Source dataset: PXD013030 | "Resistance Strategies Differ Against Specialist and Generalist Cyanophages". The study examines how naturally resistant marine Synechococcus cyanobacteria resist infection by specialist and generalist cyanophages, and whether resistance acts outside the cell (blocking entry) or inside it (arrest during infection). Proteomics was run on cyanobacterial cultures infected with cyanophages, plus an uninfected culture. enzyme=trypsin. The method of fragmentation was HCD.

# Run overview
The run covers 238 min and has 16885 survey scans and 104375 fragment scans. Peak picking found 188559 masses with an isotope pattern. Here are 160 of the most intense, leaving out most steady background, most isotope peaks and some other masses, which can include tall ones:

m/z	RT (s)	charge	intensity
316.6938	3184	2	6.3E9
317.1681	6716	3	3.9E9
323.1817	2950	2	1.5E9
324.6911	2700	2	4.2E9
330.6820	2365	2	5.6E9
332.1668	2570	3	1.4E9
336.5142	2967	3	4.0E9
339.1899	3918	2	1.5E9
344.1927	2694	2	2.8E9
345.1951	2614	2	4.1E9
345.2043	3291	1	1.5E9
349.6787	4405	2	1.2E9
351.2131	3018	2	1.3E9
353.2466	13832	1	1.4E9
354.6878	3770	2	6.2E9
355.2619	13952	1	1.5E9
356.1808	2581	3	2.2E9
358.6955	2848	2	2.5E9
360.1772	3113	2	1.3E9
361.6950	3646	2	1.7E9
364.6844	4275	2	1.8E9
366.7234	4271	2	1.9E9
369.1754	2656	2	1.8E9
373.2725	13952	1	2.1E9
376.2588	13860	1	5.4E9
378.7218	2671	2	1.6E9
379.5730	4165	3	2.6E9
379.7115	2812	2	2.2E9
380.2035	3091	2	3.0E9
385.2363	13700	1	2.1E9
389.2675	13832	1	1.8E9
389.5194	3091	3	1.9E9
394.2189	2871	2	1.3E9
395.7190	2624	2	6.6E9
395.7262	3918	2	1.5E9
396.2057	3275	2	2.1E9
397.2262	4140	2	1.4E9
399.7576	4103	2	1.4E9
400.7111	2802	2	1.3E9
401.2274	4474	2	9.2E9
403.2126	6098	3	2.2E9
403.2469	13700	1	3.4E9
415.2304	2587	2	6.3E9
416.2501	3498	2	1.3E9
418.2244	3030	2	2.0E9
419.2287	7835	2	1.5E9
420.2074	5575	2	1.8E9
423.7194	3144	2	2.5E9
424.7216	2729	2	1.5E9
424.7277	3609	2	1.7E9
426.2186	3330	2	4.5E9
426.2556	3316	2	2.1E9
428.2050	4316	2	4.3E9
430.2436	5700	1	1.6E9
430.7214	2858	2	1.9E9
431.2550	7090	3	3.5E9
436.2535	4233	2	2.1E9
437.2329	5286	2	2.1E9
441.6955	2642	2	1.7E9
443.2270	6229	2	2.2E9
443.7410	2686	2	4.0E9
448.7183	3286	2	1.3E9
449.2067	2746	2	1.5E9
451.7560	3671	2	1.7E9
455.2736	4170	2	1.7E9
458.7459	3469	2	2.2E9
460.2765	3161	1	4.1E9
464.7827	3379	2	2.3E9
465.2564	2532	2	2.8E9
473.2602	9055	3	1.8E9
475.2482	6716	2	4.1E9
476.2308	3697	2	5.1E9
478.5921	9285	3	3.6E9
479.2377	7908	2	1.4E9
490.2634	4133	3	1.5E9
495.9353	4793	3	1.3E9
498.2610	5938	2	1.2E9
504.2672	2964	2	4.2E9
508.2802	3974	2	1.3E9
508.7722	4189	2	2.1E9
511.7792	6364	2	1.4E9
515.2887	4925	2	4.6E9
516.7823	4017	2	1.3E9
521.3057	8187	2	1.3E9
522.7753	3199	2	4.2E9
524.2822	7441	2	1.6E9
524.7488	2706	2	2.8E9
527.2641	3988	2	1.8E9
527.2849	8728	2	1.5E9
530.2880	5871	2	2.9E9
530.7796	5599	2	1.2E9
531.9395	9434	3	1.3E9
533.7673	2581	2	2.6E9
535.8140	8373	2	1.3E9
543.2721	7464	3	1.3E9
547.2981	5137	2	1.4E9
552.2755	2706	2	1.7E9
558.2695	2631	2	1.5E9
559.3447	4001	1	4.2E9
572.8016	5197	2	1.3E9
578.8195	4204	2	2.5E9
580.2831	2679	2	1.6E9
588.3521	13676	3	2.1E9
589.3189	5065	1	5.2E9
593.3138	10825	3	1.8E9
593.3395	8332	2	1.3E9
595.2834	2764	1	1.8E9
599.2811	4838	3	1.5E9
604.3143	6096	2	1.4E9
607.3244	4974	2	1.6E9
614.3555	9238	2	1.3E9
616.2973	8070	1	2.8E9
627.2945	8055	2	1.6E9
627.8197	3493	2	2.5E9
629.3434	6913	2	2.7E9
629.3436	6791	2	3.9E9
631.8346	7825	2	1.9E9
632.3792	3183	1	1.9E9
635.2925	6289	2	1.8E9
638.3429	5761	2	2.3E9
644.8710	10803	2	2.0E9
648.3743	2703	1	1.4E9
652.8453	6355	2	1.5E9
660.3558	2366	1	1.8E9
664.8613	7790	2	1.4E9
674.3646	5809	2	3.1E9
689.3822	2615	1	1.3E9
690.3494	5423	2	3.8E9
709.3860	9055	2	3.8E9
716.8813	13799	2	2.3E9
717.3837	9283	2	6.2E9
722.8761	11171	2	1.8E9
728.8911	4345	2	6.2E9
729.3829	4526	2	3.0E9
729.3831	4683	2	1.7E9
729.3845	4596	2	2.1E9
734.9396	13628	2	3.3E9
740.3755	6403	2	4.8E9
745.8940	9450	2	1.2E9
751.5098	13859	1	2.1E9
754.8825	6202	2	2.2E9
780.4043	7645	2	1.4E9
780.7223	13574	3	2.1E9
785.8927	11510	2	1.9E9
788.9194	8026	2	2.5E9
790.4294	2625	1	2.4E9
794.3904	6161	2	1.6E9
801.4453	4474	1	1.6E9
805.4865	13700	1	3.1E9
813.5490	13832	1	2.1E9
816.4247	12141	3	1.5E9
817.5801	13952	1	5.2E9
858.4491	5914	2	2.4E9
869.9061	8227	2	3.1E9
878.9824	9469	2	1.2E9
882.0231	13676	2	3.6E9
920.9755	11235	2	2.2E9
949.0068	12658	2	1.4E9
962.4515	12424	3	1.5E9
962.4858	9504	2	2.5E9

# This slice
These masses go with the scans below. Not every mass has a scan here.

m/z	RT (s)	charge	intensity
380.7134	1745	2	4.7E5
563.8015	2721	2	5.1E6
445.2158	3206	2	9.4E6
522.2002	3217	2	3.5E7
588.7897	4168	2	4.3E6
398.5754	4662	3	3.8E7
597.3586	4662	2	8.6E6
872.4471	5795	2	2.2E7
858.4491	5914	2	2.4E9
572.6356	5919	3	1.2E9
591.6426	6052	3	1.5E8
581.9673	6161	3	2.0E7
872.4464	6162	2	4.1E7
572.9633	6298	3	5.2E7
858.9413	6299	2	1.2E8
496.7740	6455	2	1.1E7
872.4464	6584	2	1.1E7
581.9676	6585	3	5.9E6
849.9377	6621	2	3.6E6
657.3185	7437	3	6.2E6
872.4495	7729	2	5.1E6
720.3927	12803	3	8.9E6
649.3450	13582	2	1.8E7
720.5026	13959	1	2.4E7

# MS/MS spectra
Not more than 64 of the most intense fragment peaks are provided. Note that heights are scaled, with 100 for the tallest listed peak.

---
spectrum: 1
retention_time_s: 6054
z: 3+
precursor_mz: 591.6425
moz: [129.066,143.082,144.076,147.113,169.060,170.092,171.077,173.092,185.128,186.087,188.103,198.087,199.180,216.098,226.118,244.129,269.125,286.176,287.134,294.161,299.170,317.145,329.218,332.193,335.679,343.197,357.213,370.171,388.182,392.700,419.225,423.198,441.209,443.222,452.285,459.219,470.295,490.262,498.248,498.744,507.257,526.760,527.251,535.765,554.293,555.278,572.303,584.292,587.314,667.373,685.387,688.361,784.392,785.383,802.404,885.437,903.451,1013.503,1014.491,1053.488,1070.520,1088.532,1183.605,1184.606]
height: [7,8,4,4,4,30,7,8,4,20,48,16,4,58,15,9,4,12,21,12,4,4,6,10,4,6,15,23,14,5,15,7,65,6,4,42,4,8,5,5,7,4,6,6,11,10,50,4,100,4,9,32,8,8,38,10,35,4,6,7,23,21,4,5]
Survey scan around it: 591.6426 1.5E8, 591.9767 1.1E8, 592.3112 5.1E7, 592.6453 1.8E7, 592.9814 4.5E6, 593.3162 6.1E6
Rank 1: [+57.0215]-SAATALIGQTNTPASGGAK
Match confidence: 0.75
Runners-up: other 0.25
Fragment matches: 129.066 = GA internal; 143.082 = AA internal; 147.113 = y1; 173.092 = AT internal; 185.128 = AL internal; 186.087 = GQ internal; 188.103 = a2; 198.087 = b2-H2O; 216.098 = b2; 226.118 = AAT-H2O internal; 244.129 = AAT internal; 269.125 = b3-H2O; 286.176 = TAL internal; 287.134 = b3; 294.161 = y7^2; 299.170 = IGQ internal; 317.145 = TNT internal; 332.193 = y4; 335.679 = y8-H2O^2; 357.213 = ATAL internal; 370.171 = b4-H2O; 388.182 = b4; 392.700 = y9-H2O^2; 419.225 = y5; 441.209 = b5-H2O; 443.222 = y10-H2O^2; 459.219 = b5; 490.262 = y6; 507.257 = y11-H2O^2; 535.765 = y12-H2O^2; 554.293 = b6-H2O; 572.303 = b6; 587.314 = y7; 667.373 = b7-H2O; 685.387 = b7; 688.361 = y8; 784.392 = y9-H2O; 785.383 = y9-NH3; 802.404 = y9; 885.437 = y10-H2O; 903.451 = y10; 1013.503 = y11-H2O; 1014.491 = y11-NH3; 1070.520 = y12-H2O; 1088.532 = y12; 1183.605 = y13-H2O; 1184.606 = y13-H2O+i

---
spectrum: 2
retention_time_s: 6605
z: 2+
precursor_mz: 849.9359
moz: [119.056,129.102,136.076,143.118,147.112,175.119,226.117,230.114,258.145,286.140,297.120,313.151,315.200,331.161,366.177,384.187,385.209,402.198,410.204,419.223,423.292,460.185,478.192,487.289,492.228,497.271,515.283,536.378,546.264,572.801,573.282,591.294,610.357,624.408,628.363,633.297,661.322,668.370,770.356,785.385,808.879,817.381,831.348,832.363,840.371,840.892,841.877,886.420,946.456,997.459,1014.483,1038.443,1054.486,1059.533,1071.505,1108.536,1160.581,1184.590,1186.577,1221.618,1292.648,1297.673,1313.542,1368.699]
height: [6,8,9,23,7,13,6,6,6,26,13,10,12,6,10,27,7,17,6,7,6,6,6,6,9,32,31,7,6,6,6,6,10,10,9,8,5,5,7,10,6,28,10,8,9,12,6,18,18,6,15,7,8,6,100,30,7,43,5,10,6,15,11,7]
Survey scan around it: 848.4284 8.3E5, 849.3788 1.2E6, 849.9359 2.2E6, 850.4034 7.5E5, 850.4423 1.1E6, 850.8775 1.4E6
Rank 1: SAATALIGQTN[-17.0265]TPASGGAK
Match confidence: 0.70
Runners-up: other 0.30
Fragment matches: 129.102 = y1-H2O; 147.112 = y1; 230.114 = b3; 258.145 = y3-NH3; 313.151 = b4-H2O; 331.161 = b4; 384.187 = b5-H2O; 402.198 = b5; 419.223 = y5; 487.289 = a6; 497.271 = b6-H2O; 515.283 = b6; 610.357 = b7-H2O; 628.363 = b7; 785.385 = y9; 886.420 = y10; 997.459 = y11-NH3; 1014.483 = y11; 1054.486 = y12-NH3; 1071.505 = y12; 1184.590 = y13; 1297.673 = y14; 1368.699 = y15

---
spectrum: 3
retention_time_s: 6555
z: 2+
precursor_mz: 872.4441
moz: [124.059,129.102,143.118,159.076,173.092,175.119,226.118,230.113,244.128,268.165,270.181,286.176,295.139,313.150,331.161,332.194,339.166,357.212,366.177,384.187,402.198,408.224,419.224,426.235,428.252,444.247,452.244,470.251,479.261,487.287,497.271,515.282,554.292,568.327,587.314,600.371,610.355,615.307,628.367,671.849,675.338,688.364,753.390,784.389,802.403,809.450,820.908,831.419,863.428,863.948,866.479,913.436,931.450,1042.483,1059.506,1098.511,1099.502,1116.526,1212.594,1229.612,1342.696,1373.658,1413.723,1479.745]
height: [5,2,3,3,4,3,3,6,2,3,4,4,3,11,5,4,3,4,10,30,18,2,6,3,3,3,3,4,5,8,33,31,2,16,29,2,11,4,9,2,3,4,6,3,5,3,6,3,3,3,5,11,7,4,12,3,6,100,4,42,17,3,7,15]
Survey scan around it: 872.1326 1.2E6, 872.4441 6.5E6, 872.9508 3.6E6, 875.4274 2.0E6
Rank 1: SAATALIGQT[+27.9949]NTPASGGAK
Match confidence: 0.90
Runners-up: none in contention
Fragment matches: 129.102 = y1-H2O; 159.076 = b2; 173.092 = AT internal; 226.118 = AAT-H2O internal; 230.113 = b3; 244.128 = AAT internal; 268.165 = TAL-H2O internal; 286.176 = TAL internal; 313.150 = b4-H2O; 331.161 = b4; 332.194 = y4; 357.212 = ATAL internal; 384.187 = b5-H2O; 402.198 = b5; 419.224 = y5; 487.287 = a6; 497.271 = b6-H2O; 515.282 = b6; 587.314 = y7; 600.371 = a7; 610.355 = b7-H2O; 615.307 = y13^2; 628.367 = b7; 671.849 = y14^2; 688.364 = y8; 784.389 = y9-H2O; 802.403 = y9; 913.436 = y10-H2O; 931.450 = y10; 1042.483 = y11-NH3; 1059.506 = y11; 1098.511 = y12-H2O; 1099.502 = y12-NH3; 1116.526 = y12; 1212.594 = y13-NH3; 1229.612 = y13; 1342.696 = y14; 1413.723 = y15

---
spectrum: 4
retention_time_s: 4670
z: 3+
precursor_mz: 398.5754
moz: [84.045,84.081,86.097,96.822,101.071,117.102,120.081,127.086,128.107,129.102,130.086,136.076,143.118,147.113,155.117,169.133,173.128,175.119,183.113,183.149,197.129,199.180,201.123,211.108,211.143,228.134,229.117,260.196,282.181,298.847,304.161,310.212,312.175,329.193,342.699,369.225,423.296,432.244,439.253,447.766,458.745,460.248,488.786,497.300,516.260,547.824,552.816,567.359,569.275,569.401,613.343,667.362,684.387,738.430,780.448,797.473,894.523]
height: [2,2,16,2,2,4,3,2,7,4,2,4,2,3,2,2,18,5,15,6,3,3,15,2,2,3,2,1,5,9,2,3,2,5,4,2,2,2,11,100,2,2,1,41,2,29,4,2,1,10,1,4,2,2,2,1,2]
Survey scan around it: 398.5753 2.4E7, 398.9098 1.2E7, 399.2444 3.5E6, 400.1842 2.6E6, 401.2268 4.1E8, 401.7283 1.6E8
Rank 1: VTVPLAQRPGR
Match confidence: 0.99
Runners-up: none in contention
Fragment matches: 84.045 = imm. Q-NH3; 86.097 = imm. L/I; 101.071 = imm. Q; 169.133 = VP-CO internal; 173.128 = a2; 175.119 = y1; 183.113 = b2-H2O; 183.149 = PL-CO internal; 197.129 = VP internal; 201.123 = b2; 211.143 = PL internal; 282.181 = b3-H2O; 298.847 = y8^3; 310.212 = VPL internal; 329.193 = y3; 342.699 = y6^2; 439.253 = y8-NH3^2; 447.766 = y8^2; 488.786 = y9-NH3^2; 497.300 = y9^2; 547.824 = y10^2; 667.362 = y6-NH3; 684.387 = y6; 780.448 = y7-NH3; 797.473 = y7; 894.523 = y8

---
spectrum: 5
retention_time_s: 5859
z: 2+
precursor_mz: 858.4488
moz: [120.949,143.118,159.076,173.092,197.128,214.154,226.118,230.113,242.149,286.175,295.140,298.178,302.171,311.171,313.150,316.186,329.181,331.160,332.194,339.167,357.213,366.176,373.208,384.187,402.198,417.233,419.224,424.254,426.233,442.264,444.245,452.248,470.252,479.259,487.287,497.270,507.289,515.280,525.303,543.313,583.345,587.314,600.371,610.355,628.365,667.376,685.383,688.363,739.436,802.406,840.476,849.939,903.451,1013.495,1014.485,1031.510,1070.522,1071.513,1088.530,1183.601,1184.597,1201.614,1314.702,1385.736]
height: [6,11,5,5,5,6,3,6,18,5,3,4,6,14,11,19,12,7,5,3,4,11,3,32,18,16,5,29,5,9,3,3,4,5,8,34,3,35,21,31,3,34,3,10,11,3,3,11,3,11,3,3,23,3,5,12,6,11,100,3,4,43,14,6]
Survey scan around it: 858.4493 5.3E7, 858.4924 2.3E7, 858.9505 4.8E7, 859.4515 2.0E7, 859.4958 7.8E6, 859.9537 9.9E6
Against scan 3, the neutral mass is about 27.99 Da lighter. Recurring here: that scan's b5, b6, b7, y4, y5, y7, y8 and y9. Moved by the same mass: that scan's y10 to 903.451, y11 to 1031.510, y12 to 1088.530, y13 to 1201.614, y14 to 1314.702.
Rank 1: SAATALIGQTNTPASGGAK
Match confidence: 0.99
Runners-up: none in contention
Fragment matches: 159.076 = b2; 173.092 = AT internal; 230.113 = b3; 286.175 = TAL internal; 313.150 = b4-H2O; 331.160 = b4; 332.194 = y4; 357.213 = ATAL internal; 384.187 = b5-H2O; 402.198 = b5; 419.224 = y5; 487.287 = a6; 497.270 = b6-H2O; 515.280 = b6; 587.314 = y7; 600.371 = a7; 610.355 = b7-H2O; 628.365 = b7; 667.376 = b8-H2O; 685.383 = b8; 688.363 = y8; 802.406 = y9; 849.939 = prec-NH3^2; 903.451 = y10; 1013.495 = y11-H2O; 1014.485 = y11-NH3; 1031.510 = y11; 1070.522 = y12-H2O; 1071.513 = y12-NH3; 1088.530 = y12; 1183.601 = y13-H2O; 1184.597 = y13-NH3; 1201.614 = y13; 1314.702 = y14; 1385.736 = y15

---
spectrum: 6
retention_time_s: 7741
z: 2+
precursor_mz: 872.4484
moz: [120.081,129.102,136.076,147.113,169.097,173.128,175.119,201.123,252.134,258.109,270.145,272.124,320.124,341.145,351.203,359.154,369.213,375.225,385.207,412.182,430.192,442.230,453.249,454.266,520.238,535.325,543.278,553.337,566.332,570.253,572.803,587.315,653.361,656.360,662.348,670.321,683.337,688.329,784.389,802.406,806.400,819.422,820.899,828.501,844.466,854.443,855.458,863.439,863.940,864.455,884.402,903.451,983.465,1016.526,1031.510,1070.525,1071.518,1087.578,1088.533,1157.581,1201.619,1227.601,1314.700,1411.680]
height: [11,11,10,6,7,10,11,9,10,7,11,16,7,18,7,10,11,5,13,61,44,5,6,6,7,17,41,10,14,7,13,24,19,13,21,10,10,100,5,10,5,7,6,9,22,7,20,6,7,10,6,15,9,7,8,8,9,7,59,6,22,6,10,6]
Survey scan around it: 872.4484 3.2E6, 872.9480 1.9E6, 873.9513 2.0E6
Relative to scan 5, this peptide measures about 28.00 Da heavier. Recurring here: that scan's y7, y9, y10, y11, y12, y13 and y14. Shifted by that mass: scan 5's b3 to 258.109, b4 to 359.154, b5 to 430.192, b6 to 543.278, b7 to 656.360.
Rank 1: [+27.9949]-SAATALIGQTNTPASGGAK
Match confidence: 0.50
Runners-up: S[+27.9949]AATALIGQTNTPASGGAK 0.35; other 0.15
Fragment matches under the best match: 129.102 = y1-H2O; 147.113 = y1; 169.097 = PA internal; 201.123 = y2-NH3; 252.134 = TPA-H2O internal; 258.109 = b3; 270.145 = TPA internal; 341.145 = b4-H2O; 359.154 = b4; 412.182 = b5-H2O; 430.192 = b5; 543.278 = b6; 587.315 = y7; 656.360 = b7; 784.389 = y9-H2O; 802.406 = y9; 863.439 = prec-H2O^2; 863.940 = prec-NH3^2; 903.451 = y10; 1031.510 = y11; 1070.525 = y12-H2O; 1088.533 = y12; 1157.581 = b12; 1201.619 = y13; 1314.700 = y14

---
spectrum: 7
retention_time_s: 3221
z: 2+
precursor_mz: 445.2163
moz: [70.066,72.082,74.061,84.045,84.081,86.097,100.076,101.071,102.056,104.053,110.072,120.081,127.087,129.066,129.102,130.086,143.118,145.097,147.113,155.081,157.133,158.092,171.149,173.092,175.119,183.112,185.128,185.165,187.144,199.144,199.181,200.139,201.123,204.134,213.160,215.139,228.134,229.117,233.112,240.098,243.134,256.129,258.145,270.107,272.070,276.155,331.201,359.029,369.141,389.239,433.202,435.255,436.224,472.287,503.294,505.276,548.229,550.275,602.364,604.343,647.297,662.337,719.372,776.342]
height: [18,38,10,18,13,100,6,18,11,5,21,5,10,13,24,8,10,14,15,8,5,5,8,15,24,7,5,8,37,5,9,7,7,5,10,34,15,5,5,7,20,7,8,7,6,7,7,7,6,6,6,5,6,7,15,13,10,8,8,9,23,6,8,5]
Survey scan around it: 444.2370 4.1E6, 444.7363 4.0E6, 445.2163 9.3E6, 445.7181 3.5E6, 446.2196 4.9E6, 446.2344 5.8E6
Rank 1: LEVDEER
Match confidence: 0.80
Runners-up: other 0.20
Fragment matches: 72.082 = imm. V; 84.045 = imm. E-H2O; 86.097 = imm. L/I; 102.056 = imm. E; 158.092 = y1-NH3; 175.119 = y1; 215.139 = a2; 243.134 = b2; 433.202 = y3; 548.229 = y4; 647.297 = y5; 776.342 = y6

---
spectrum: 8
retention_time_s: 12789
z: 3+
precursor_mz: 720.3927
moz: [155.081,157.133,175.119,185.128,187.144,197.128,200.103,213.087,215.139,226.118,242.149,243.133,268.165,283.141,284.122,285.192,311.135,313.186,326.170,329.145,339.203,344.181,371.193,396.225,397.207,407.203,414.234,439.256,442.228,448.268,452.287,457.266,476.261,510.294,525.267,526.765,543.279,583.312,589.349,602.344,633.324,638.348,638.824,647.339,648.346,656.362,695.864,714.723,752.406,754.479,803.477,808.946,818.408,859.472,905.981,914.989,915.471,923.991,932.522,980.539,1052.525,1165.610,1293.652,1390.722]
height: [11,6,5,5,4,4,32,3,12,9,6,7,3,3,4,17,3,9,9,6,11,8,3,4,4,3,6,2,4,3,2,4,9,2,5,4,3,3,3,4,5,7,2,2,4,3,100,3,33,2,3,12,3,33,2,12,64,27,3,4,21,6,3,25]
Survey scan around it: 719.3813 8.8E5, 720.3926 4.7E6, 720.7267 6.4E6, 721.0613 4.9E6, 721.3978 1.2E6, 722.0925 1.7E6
Rank 1: AGALETLLPQLHPSELWQR
Match confidence: 0.99
Runners-up: none in contention
Fragment matches: 157.133 = AL-CO internal; 175.119 = y1; 185.128 = AL internal; 187.144 = TL-CO internal; 197.128 = TL-H2O internal; 200.103 = b3; 215.139 = TL internal; 226.118 = PQ internal; 242.149 = QL internal; 243.133 = LE internal; 285.192 = a4; 313.186 = b4; 326.170 = LET-H2O internal; 339.203 = LPQ internal; 344.181 = LET internal; 371.193 = GALE internal; 414.234 = a5; 442.228 = b5; 452.287 = LLPQ internal; 457.266 = LETL internal; 476.261 = PQLH internal; 525.267 = b6-H2O; 526.765 = y8^2; 543.279 = b6; 583.312 = y9^2; 602.344 = y4; 638.348 = b7-H2O; 638.824 = y10-NH3^2; 647.339 = y10^2; 656.362 = b7; 695.864 = y11^2; 714.723 = prec-NH3^3; 752.406 = y12^2; 808.946 = y13^2; 818.408 = y6; 859.472 = y14^2; 914.989 = y15-H2O^2; 915.471 = y7; 923.991 = y15^2; 980.539 = y16^2; 1052.525 = y8; 1165.610 = y9; 1293.652 = y10; 1390.722 = y11

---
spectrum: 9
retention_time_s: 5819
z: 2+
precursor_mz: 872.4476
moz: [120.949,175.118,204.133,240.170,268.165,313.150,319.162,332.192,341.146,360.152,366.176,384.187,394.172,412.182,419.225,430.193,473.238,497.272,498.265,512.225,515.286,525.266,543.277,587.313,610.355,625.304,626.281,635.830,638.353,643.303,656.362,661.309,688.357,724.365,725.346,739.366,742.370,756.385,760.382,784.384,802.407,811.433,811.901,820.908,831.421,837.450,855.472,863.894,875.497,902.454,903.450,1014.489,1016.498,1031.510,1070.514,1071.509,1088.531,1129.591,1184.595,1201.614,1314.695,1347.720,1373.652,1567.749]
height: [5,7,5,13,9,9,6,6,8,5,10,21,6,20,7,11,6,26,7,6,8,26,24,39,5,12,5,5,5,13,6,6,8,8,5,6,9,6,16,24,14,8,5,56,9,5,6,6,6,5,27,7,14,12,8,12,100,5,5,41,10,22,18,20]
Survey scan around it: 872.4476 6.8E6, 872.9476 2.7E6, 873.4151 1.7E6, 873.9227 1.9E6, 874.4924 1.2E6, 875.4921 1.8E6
The same precursor as scan 3, but 12 min earlier. A modification may sit on another residue here, which would move the fragments between the two sites. Recurring here: scan 3's y4, y5, y7, y8 and y9.
Rank 1: S[+27.9949]AATALIGQTNTPASGGAK
Match confidence: 0.55
Runners-up: SAAT[+27.9949]ALIGQTNTPASGGAK 0.35; other 0.10
Fragment matches under the best match: 313.150 = NTP internal; 332.192 = y4; 341.146 = b4-H2O; 384.187 = NTPA internal; 412.182 = b5-H2O; 419.225 = y5; 430.193 = b5; 473.238 = y6-NH3; 525.266 = b6-H2O; 543.277 = b6; 587.313 = y7; 638.353 = b7-H2O; 656.362 = b7; 688.357 = y8; 784.384 = y9-H2O; 802.407 = y9; 903.450 = y10; 1014.489 = y11-NH3; 1031.510 = y11; 1070.514 = y12-H2O; 1071.509 = y12-NH3; 1088.531 = y12; 1184.595 = y13-NH3; 1201.614 = y13; 1314.695 = y14

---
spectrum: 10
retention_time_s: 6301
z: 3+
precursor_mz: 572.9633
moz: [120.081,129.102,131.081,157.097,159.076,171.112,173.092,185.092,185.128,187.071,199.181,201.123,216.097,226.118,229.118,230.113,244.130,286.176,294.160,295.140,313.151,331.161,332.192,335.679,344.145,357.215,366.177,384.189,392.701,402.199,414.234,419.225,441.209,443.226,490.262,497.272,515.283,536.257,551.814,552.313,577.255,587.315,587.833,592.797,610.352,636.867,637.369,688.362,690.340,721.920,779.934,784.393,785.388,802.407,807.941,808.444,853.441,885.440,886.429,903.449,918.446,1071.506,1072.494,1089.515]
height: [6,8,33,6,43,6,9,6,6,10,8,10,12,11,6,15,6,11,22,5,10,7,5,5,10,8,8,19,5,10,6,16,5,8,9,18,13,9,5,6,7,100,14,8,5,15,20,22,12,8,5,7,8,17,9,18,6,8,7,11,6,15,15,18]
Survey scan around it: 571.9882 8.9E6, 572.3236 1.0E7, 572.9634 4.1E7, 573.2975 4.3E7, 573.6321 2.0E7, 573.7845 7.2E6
Compared with scan 5, the neutral mass is about 0.99 Da heavier. Shared peaks include that scan's b5, b6, y4, y5, y7, y8, y9 and y10. Shifted by that mass: scan 5's y12 to 1089.515.
Rank 1: SAATALIGQ[+0.9840]TNTPASGGAK
Match confidence: 0.95
Runners-up: none in contention
Fragment matches: 129.102 = y1-H2O; 131.081 = a2; 159.076 = b2; 171.112 = IG internal; 173.092 = AT internal; 185.128 = AL internal; 187.071 = GQ[+0.9840] internal; 201.123 = y2-NH3; 216.097 = TN internal; 226.118 = AAT-H2O internal; 230.113 = b3; 244.130 = AAT internal; 286.176 = TAL internal; 294.160 = y7^2; 313.151 = b4-H2O; 331.161 = b4; 332.192 = y4; 335.679 = y8-H2O^2; 357.215 = ATAL internal; 384.189 = b5-H2O; 392.701 = y9-H2O^2; 402.199 = b5; 419.225 = y5; 441.209 = PASGGA internal; 443.226 = y10-H2O^2; 490.262 = y6; 497.272 = b6-H2O; 515.283 = b6; 536.257 = y12-H2O^2; 587.315 = y7; 592.797 = y13-H2O^2; 610.352 = b7-H2O; 688.362 = y8; 784.393 = y9-H2O; 802.407 = y9; 885.440 = y10-H2O; 886.429 = y10-NH3; 903.449 = y10; 1071.506 = y12-H2O; 1072.494 = y12-NH3; 1089.515 = y12

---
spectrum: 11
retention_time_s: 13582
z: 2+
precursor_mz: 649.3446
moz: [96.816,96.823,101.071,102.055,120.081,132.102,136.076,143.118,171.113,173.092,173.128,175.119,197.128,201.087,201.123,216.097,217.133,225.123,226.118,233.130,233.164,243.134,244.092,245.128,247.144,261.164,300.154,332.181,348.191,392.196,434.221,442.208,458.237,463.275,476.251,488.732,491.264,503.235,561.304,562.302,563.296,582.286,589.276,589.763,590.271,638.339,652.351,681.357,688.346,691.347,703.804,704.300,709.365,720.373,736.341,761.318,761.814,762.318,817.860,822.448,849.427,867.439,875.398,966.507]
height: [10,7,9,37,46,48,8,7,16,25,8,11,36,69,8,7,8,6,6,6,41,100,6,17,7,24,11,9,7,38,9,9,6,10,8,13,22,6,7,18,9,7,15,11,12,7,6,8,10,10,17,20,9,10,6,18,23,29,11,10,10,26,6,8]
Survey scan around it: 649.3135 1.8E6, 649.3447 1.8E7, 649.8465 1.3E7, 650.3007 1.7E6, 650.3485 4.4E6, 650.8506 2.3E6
Rank 1: FLSQPFFVAEI
Match confidence: 0.99
Runners-up: none in contention
Fragment matches: 101.071 = imm. Q; 102.055 = imm. E; 120.081 = imm. F; 132.102 = y1; 233.164 = a2; 243.134 = y2-H2O; 300.154 = VAE internal; 332.181 = y3; 348.191 = b3; 392.196 = PFF internal; 458.237 = b4-H2O; 476.251 = b4; 491.264 = PFFV internal; 562.302 = PFFVA internal; 691.347 = PFFVAE internal; 720.373 = b6; 822.448 = y7; 849.427 = b7-H2O; 867.439 = b7; 966.507 = b8

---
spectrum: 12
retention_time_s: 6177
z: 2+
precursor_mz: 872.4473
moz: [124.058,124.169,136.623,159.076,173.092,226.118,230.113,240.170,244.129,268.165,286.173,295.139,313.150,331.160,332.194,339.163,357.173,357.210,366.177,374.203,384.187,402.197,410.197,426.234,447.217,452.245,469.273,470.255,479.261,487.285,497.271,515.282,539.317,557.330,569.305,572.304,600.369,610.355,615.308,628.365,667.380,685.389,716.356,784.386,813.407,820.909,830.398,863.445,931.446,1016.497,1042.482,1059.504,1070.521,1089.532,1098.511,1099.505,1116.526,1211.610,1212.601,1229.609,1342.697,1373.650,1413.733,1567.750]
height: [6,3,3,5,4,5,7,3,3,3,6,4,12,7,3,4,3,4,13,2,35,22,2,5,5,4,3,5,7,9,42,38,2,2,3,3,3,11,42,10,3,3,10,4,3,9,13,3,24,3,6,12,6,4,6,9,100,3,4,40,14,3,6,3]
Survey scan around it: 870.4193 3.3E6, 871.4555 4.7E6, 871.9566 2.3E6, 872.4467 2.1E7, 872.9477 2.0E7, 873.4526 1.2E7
Same precursor as scan 3, but 6 min earlier. A modification may sit on another residue here, which would move the fragments between the two sites. Recurring here: scan 3's b7, y4, y10, y11, y12, y13, y14 and y15.
Rank 1: SAATALIGQTNTPAS[+27.9949]GGAK
Match confidence: 0.90
Runners-up: none in contention
Fragment matches: 159.076 = b2; 173.092 = AT internal; 226.118 = AAT-H2O internal; 230.113 = b3; 244.129 = AAT internal; 268.165 = TAL-H2O internal; 286.173 = TAL internal; 313.150 = b4-H2O; 331.160 = b4; 332.194 = y4; 357.210 = ATAL internal; 374.203 = a5; 384.187 = b5-H2O; 402.197 = b5; 447.217 = y5; 487.285 = a6; 497.271 = b6-H2O; 515.282 = b6; 600.369 = a7; 610.355 = b7-H2O; 615.308 = y7; 628.365 = b7; 667.380 = b8-H2O; 685.389 = b8; 716.356 = y8; 830.398 = y9; 863.445 = prec-H2O^2; 931.446 = y10; 1042.482 = y11-NH3; 1059.504 = y11; 1098.511 = y12-H2O; 1099.505 = y12-NH3; 1116.526 = y12; 1211.610 = y13-H2O; 1229.609 = y13; 1342.697 = y14; 1413.733 = y15

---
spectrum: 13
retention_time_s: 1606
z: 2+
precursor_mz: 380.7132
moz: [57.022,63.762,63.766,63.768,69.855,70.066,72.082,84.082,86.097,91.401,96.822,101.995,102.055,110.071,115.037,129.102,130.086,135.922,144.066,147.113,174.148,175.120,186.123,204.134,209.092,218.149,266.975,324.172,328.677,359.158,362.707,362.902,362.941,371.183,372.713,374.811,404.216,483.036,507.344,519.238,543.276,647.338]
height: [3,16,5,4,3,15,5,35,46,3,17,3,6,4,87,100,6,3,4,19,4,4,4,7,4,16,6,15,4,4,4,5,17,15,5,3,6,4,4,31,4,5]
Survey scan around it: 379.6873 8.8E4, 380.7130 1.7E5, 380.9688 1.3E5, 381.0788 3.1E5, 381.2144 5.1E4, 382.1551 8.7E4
Rank 1: LKDGEAK
Match confidence: 0.95
Runners-up: none in contention
Fragment matches: 84.082 = imm. K-NH3; 86.097 = imm. L/I; 102.055 = imm. E; 129.102 = y1-H2O; 130.086 = y1-NH3; 147.113 = y1; 218.149 = y2; 324.172 = y6^2; 404.216 = y4; 519.238 = y5; 543.276 = b5; 647.338 = y6

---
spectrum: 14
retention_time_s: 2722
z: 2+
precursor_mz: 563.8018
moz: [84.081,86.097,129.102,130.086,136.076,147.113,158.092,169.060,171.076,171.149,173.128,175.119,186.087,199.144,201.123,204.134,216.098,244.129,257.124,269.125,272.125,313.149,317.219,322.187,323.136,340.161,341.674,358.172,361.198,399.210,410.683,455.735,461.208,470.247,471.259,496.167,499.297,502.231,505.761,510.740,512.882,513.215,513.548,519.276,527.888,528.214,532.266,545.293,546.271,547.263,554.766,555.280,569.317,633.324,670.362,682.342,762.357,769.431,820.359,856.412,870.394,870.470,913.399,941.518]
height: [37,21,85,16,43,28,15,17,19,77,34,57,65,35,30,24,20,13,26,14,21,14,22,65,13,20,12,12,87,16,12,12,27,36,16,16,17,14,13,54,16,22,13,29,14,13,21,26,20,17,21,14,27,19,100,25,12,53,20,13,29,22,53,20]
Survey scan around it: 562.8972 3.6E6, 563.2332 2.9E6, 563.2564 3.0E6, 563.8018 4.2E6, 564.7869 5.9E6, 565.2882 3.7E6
Rank 1: ANATVTVAHSR
Match confidence: 0.99
Runners-up: none in contention
Fragment matches: 158.092 = a2; 169.060 = b2-NH3; 175.119 = y1; 186.087 = b2; 257.124 = b3; 340.161 = b4-H2O; 358.172 = b4; 399.210 = y3; 470.247 = y4; 471.259 = y9^2; 519.276 = y10-H2O^2; 569.317 = y5; 670.362 = y6; 769.431 = y7; 870.470 = y8; 941.518 = y9

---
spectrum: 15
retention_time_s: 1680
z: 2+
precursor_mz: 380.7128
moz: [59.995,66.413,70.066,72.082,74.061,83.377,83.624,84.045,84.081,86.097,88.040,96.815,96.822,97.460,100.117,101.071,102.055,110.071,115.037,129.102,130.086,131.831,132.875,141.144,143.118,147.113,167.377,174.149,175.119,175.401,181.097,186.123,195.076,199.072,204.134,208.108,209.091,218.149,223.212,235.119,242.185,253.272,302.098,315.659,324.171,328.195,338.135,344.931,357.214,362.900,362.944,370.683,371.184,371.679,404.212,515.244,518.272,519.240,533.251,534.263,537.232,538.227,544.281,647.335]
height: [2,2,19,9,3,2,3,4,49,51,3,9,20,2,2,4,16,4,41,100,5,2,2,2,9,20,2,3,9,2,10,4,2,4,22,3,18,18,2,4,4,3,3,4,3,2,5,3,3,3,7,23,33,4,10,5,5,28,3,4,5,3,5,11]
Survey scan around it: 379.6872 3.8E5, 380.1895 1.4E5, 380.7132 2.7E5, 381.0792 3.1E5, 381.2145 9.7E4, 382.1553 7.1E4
Same precursor as scan 13. Shared peaks include that scan's y1, y2, y4, y5, y6 and y6^2.
Rank 1: LKDGEAK
Match confidence: 0.95
Runners-up: none in contention
Fragment matches: 84.045 = imm. E-H2O; 84.081 = imm. K-NH3; 86.097 = imm. L/I; 88.040 = imm. D; 102.055 = imm. E; 129.102 = y1-H2O; 130.086 = y1-NH3; 147.113 = y1; 218.149 = y2; 242.185 = b2; 302.098 = DGE internal; 315.659 = y6-NH3^2; 324.171 = y6^2; 357.214 = b3; 404.212 = y4; 519.240 = y5; 647.335 = y6

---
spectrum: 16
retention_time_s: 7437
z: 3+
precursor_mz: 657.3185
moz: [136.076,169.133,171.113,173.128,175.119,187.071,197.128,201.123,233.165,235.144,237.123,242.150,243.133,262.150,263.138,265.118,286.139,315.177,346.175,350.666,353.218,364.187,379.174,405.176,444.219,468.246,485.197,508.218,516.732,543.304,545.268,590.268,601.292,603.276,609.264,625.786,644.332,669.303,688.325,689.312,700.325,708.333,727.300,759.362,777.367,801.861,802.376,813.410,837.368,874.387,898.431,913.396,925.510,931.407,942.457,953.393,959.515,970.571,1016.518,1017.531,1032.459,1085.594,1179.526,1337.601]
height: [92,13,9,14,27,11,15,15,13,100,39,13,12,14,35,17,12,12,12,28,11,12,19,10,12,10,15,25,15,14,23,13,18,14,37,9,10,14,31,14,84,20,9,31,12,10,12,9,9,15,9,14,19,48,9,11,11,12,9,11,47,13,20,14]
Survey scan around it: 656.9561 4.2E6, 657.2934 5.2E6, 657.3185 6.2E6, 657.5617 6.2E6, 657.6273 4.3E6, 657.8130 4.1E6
Rank 1: SQNN[+0.9840]GTAAPALELPPEDSR via the M+2 peak
Match confidence: 0.65
Runners-up: SQN[+0.9840]NGTAAPALELPPEDSR via the M+2 peak 0.15; SQ[+0.9840]NNGTAAPALELPPEDSR via the M+2 peak 0.05; other 0.15
Fragment matches under the best match: 175.119 = y1; 262.150 = y2; 350.666 = y6^2; 603.276 = y5; 700.325 = y6; 727.300 = b8-H2O; 813.410 = y7; 913.396 = b10; 942.457 = y8

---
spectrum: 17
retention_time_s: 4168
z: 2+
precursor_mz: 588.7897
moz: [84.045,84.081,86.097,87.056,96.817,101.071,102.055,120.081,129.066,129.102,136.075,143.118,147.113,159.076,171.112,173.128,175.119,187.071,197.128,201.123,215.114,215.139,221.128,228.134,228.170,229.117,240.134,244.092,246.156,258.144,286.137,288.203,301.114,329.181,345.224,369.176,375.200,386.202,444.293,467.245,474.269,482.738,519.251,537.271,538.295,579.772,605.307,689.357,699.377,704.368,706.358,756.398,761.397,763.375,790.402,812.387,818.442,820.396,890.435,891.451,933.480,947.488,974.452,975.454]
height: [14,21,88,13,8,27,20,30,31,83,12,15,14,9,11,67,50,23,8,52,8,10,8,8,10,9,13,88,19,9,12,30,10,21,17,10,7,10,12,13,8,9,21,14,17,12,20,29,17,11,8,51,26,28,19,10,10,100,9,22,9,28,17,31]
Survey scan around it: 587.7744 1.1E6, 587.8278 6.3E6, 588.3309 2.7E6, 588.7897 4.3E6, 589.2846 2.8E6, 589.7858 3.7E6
Rank 1: GADLGGDM[+15.9949]VVAR
Match confidence: 0.99
Runners-up: none in contention
Fragment matches: 86.097 = imm. L/I; 101.071 = a2; 129.066 = b2; 175.119 = y1; 228.134 = LGG internal; 244.092 = b3; 246.156 = y2; 286.137 = DLG internal; 345.224 = y3; 444.293 = y4; 467.245 = y9^2; 699.377 = y7-CH4SO; 706.358 = y6; 756.398 = y8-CH4SO; 763.375 = y7; 820.396 = y8; 933.480 = y9

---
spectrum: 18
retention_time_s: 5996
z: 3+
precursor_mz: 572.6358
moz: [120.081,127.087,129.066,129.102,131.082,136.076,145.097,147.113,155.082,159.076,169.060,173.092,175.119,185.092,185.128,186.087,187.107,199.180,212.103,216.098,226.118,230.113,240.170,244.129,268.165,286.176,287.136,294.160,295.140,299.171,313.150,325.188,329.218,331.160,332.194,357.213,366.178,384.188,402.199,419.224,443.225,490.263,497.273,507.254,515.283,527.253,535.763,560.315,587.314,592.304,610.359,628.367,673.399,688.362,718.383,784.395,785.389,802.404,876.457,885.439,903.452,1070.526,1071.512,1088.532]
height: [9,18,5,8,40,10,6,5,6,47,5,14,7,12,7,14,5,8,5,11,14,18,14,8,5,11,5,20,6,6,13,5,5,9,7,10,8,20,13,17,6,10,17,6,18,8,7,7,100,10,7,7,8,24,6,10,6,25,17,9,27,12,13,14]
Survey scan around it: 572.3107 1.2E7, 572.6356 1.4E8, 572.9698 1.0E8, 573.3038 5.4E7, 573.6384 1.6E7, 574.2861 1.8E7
The same neutral mass as scan 5, at another charge, but 2 min later. Recurring here: scan 5's b7, y4, y5, y7, y8, y9, y10 and y12.
Rank 1: SAATALIGQTNTPASGGAK
Match confidence: 0.99
Runners-up: none in contention
Fragment matches: 129.066 = GA internal; 129.102 = y1-H2O; 131.082 = a2; 145.097 = AT-CO internal; 147.113 = y1; 155.082 = AT-H2O internal; 159.076 = b2; 173.092 = AT internal; 185.128 = AL internal; 186.087 = GQ internal; 212.103 = b3-H2O; 216.098 = TN internal; 226.118 = AAT-H2O internal; 230.113 = b3; 244.129 = AAT internal; 268.165 = TAL-H2O internal; 286.176 = TAL internal; 287.136 = GQT internal; 294.160 = y7^2; 299.171 = IGQ internal; 313.150 = b4-H2O; 331.160 = b4; 332.194 = y4; 357.213 = ATAL internal; 384.188 = b5-H2O; 402.199 = b5; 419.224 = y5; 443.225 = y10-H2O^2; 490.263 = y6; 497.273 = b6-H2O; 507.254 = y11-H2O^2; 515.283 = b6; 535.763 = y12-H2O^2; 587.314 = y7; 592.304 = y13-H2O^2; 610.359 = b7-H2O; 628.367 = b7; 688.362 = y8; 784.395 = y9-H2O; 802.404 = y9; 885.439 = y10-H2O; 903.452 = y10; 1070.526 = y12-H2O; 1071.512 = y12-NH3; 1088.532 = y12

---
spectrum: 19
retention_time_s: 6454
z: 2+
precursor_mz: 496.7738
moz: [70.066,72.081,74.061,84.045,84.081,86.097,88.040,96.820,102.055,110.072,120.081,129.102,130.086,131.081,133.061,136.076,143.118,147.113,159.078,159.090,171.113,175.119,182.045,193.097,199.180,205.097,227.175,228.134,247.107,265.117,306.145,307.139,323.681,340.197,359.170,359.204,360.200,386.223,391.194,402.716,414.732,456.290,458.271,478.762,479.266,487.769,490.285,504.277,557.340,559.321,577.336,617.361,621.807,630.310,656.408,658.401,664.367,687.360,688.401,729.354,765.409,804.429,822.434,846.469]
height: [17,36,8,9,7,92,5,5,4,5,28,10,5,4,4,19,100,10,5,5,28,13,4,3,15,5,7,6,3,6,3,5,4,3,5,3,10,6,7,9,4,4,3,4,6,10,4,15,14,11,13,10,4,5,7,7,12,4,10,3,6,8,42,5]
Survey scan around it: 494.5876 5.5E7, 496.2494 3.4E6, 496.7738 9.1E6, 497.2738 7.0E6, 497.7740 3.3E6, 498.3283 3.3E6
Rank 1: GLGTSPFSVK
Match confidence: 0.99
Runners-up: none in contention
Fragment matches: 70.066 = imm. P; 72.081 = imm. V; 74.061 = imm. T; 84.081 = imm. K-NH3; 86.097 = imm. L/I; 120.081 = imm. F; 129.102 = y1-H2O; 130.086 = y1-NH3; 131.081 = GT-CO internal; 143.118 = a2; 147.113 = y1; 159.078 = GT internal; 171.113 = b2; 228.134 = b3; 323.681 = y6-H2O^2; 402.716 = y8-H2O^2; 487.769 = prec-H2O^2; 559.321 = y5-H2O; 577.336 = y5; 664.367 = y6; 729.354 = b8-H2O; 765.409 = y7; 804.429 = y8-H2O; 822.434 = y8

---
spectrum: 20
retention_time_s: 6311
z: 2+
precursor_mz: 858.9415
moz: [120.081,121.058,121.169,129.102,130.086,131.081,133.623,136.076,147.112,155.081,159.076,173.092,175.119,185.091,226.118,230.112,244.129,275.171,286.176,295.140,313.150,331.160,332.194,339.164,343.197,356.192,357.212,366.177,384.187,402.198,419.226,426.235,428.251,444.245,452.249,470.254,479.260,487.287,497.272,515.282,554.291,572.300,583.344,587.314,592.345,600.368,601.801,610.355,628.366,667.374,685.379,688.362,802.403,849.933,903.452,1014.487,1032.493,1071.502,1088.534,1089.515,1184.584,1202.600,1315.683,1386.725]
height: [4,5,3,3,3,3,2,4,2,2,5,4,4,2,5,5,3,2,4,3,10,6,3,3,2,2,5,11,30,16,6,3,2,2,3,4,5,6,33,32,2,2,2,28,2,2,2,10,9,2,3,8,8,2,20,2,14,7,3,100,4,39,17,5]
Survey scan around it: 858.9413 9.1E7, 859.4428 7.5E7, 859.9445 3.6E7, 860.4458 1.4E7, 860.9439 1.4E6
Same neutral mass as scan 10, at another charge and at about the same time. Shared peaks include scan 10's b6, y4, y5, y7, y8, y9, y10 and y12.
Rank 1: SAATALIGQ[+0.9840]TNTPASGGAK
Match confidence: 0.99
Runners-up: none in contention
Fragment matches: 129.102 = y1-H2O; 130.086 = y1-NH3; 131.081 = a2; 147.112 = y1; 155.081 = AT-H2O internal; 159.076 = b2; 173.092 = AT internal; 226.118 = AAT-H2O internal; 230.112 = b3; 244.129 = AAT internal; 275.171 = y3; 286.176 = TAL internal; 313.150 = b4-H2O; 331.160 = b4; 332.194 = y4; 357.212 = ATAL internal; 384.187 = b5-H2O; 402.198 = b5; 419.226 = y5; 487.287 = a6; 497.272 = b6-H2O; 515.282 = b6; 587.314 = y7; 600.368 = a7; 601.801 = y13^2; 610.355 = b7-H2O; 628.366 = b7; 667.374 = b8-H2O; 688.362 = y8; 802.403 = y9; 849.933 = prec-H2O^2; 903.452 = y10; 1014.487 = y11-H2O; 1032.493 = y11; 1071.502 = y12-H2O; 1089.515 = y12; 1184.584 = y13-H2O; 1202.600 = y13; 1315.683 = y14; 1386.725 = y15

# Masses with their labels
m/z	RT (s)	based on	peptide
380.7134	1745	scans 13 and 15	LKDGEAK
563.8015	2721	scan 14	ANATVTVAHSR
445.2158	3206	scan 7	LEVDEER (uncertain)
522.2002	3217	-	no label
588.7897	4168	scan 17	GADLGGDM[+15.9949]VVAR
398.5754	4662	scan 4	VTVPLAQRPGR
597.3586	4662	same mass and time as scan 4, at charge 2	VTVPLAQRPGR
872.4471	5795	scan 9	S[+27.9949]AATALIGQTNTPASGGAK (site uncertain)
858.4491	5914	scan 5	SAATALIGQTNTPASGGAK
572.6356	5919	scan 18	SAATALIGQTNTPASGGAK
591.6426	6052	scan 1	[+57.0215]-SAATALIGQTNTPASGGAK (uncertain)
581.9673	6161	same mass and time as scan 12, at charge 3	SAATALIGQTNTPAS[+27.9949]GGAK
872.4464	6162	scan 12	SAATALIGQTNTPAS[+27.9949]GGAK
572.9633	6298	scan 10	SAATALIGQ[+0.9840]TNTPASGGAK
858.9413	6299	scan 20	SAATALIGQ[+0.9840]TNTPASGGAK
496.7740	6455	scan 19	GLGTSPFSVK
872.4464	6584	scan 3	SAATALIGQT[+27.9949]NTPASGGAK
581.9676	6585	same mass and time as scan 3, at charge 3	SAATALIGQT[+27.9949]NTPASGGAK
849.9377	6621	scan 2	SAATALIGQTN[-17.0265]TPASGGAK (uncertain)
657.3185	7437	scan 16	SQNN[+0.9840]GTAAPALELPPEDSR via the M+2 peak (uncertain)
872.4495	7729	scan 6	[+27.9949]-SAATALIGQTNTPASGGAK (site uncertain)
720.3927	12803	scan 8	AGALETLLPQLHPSELWQR
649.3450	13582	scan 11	FLSQPFFVAEI
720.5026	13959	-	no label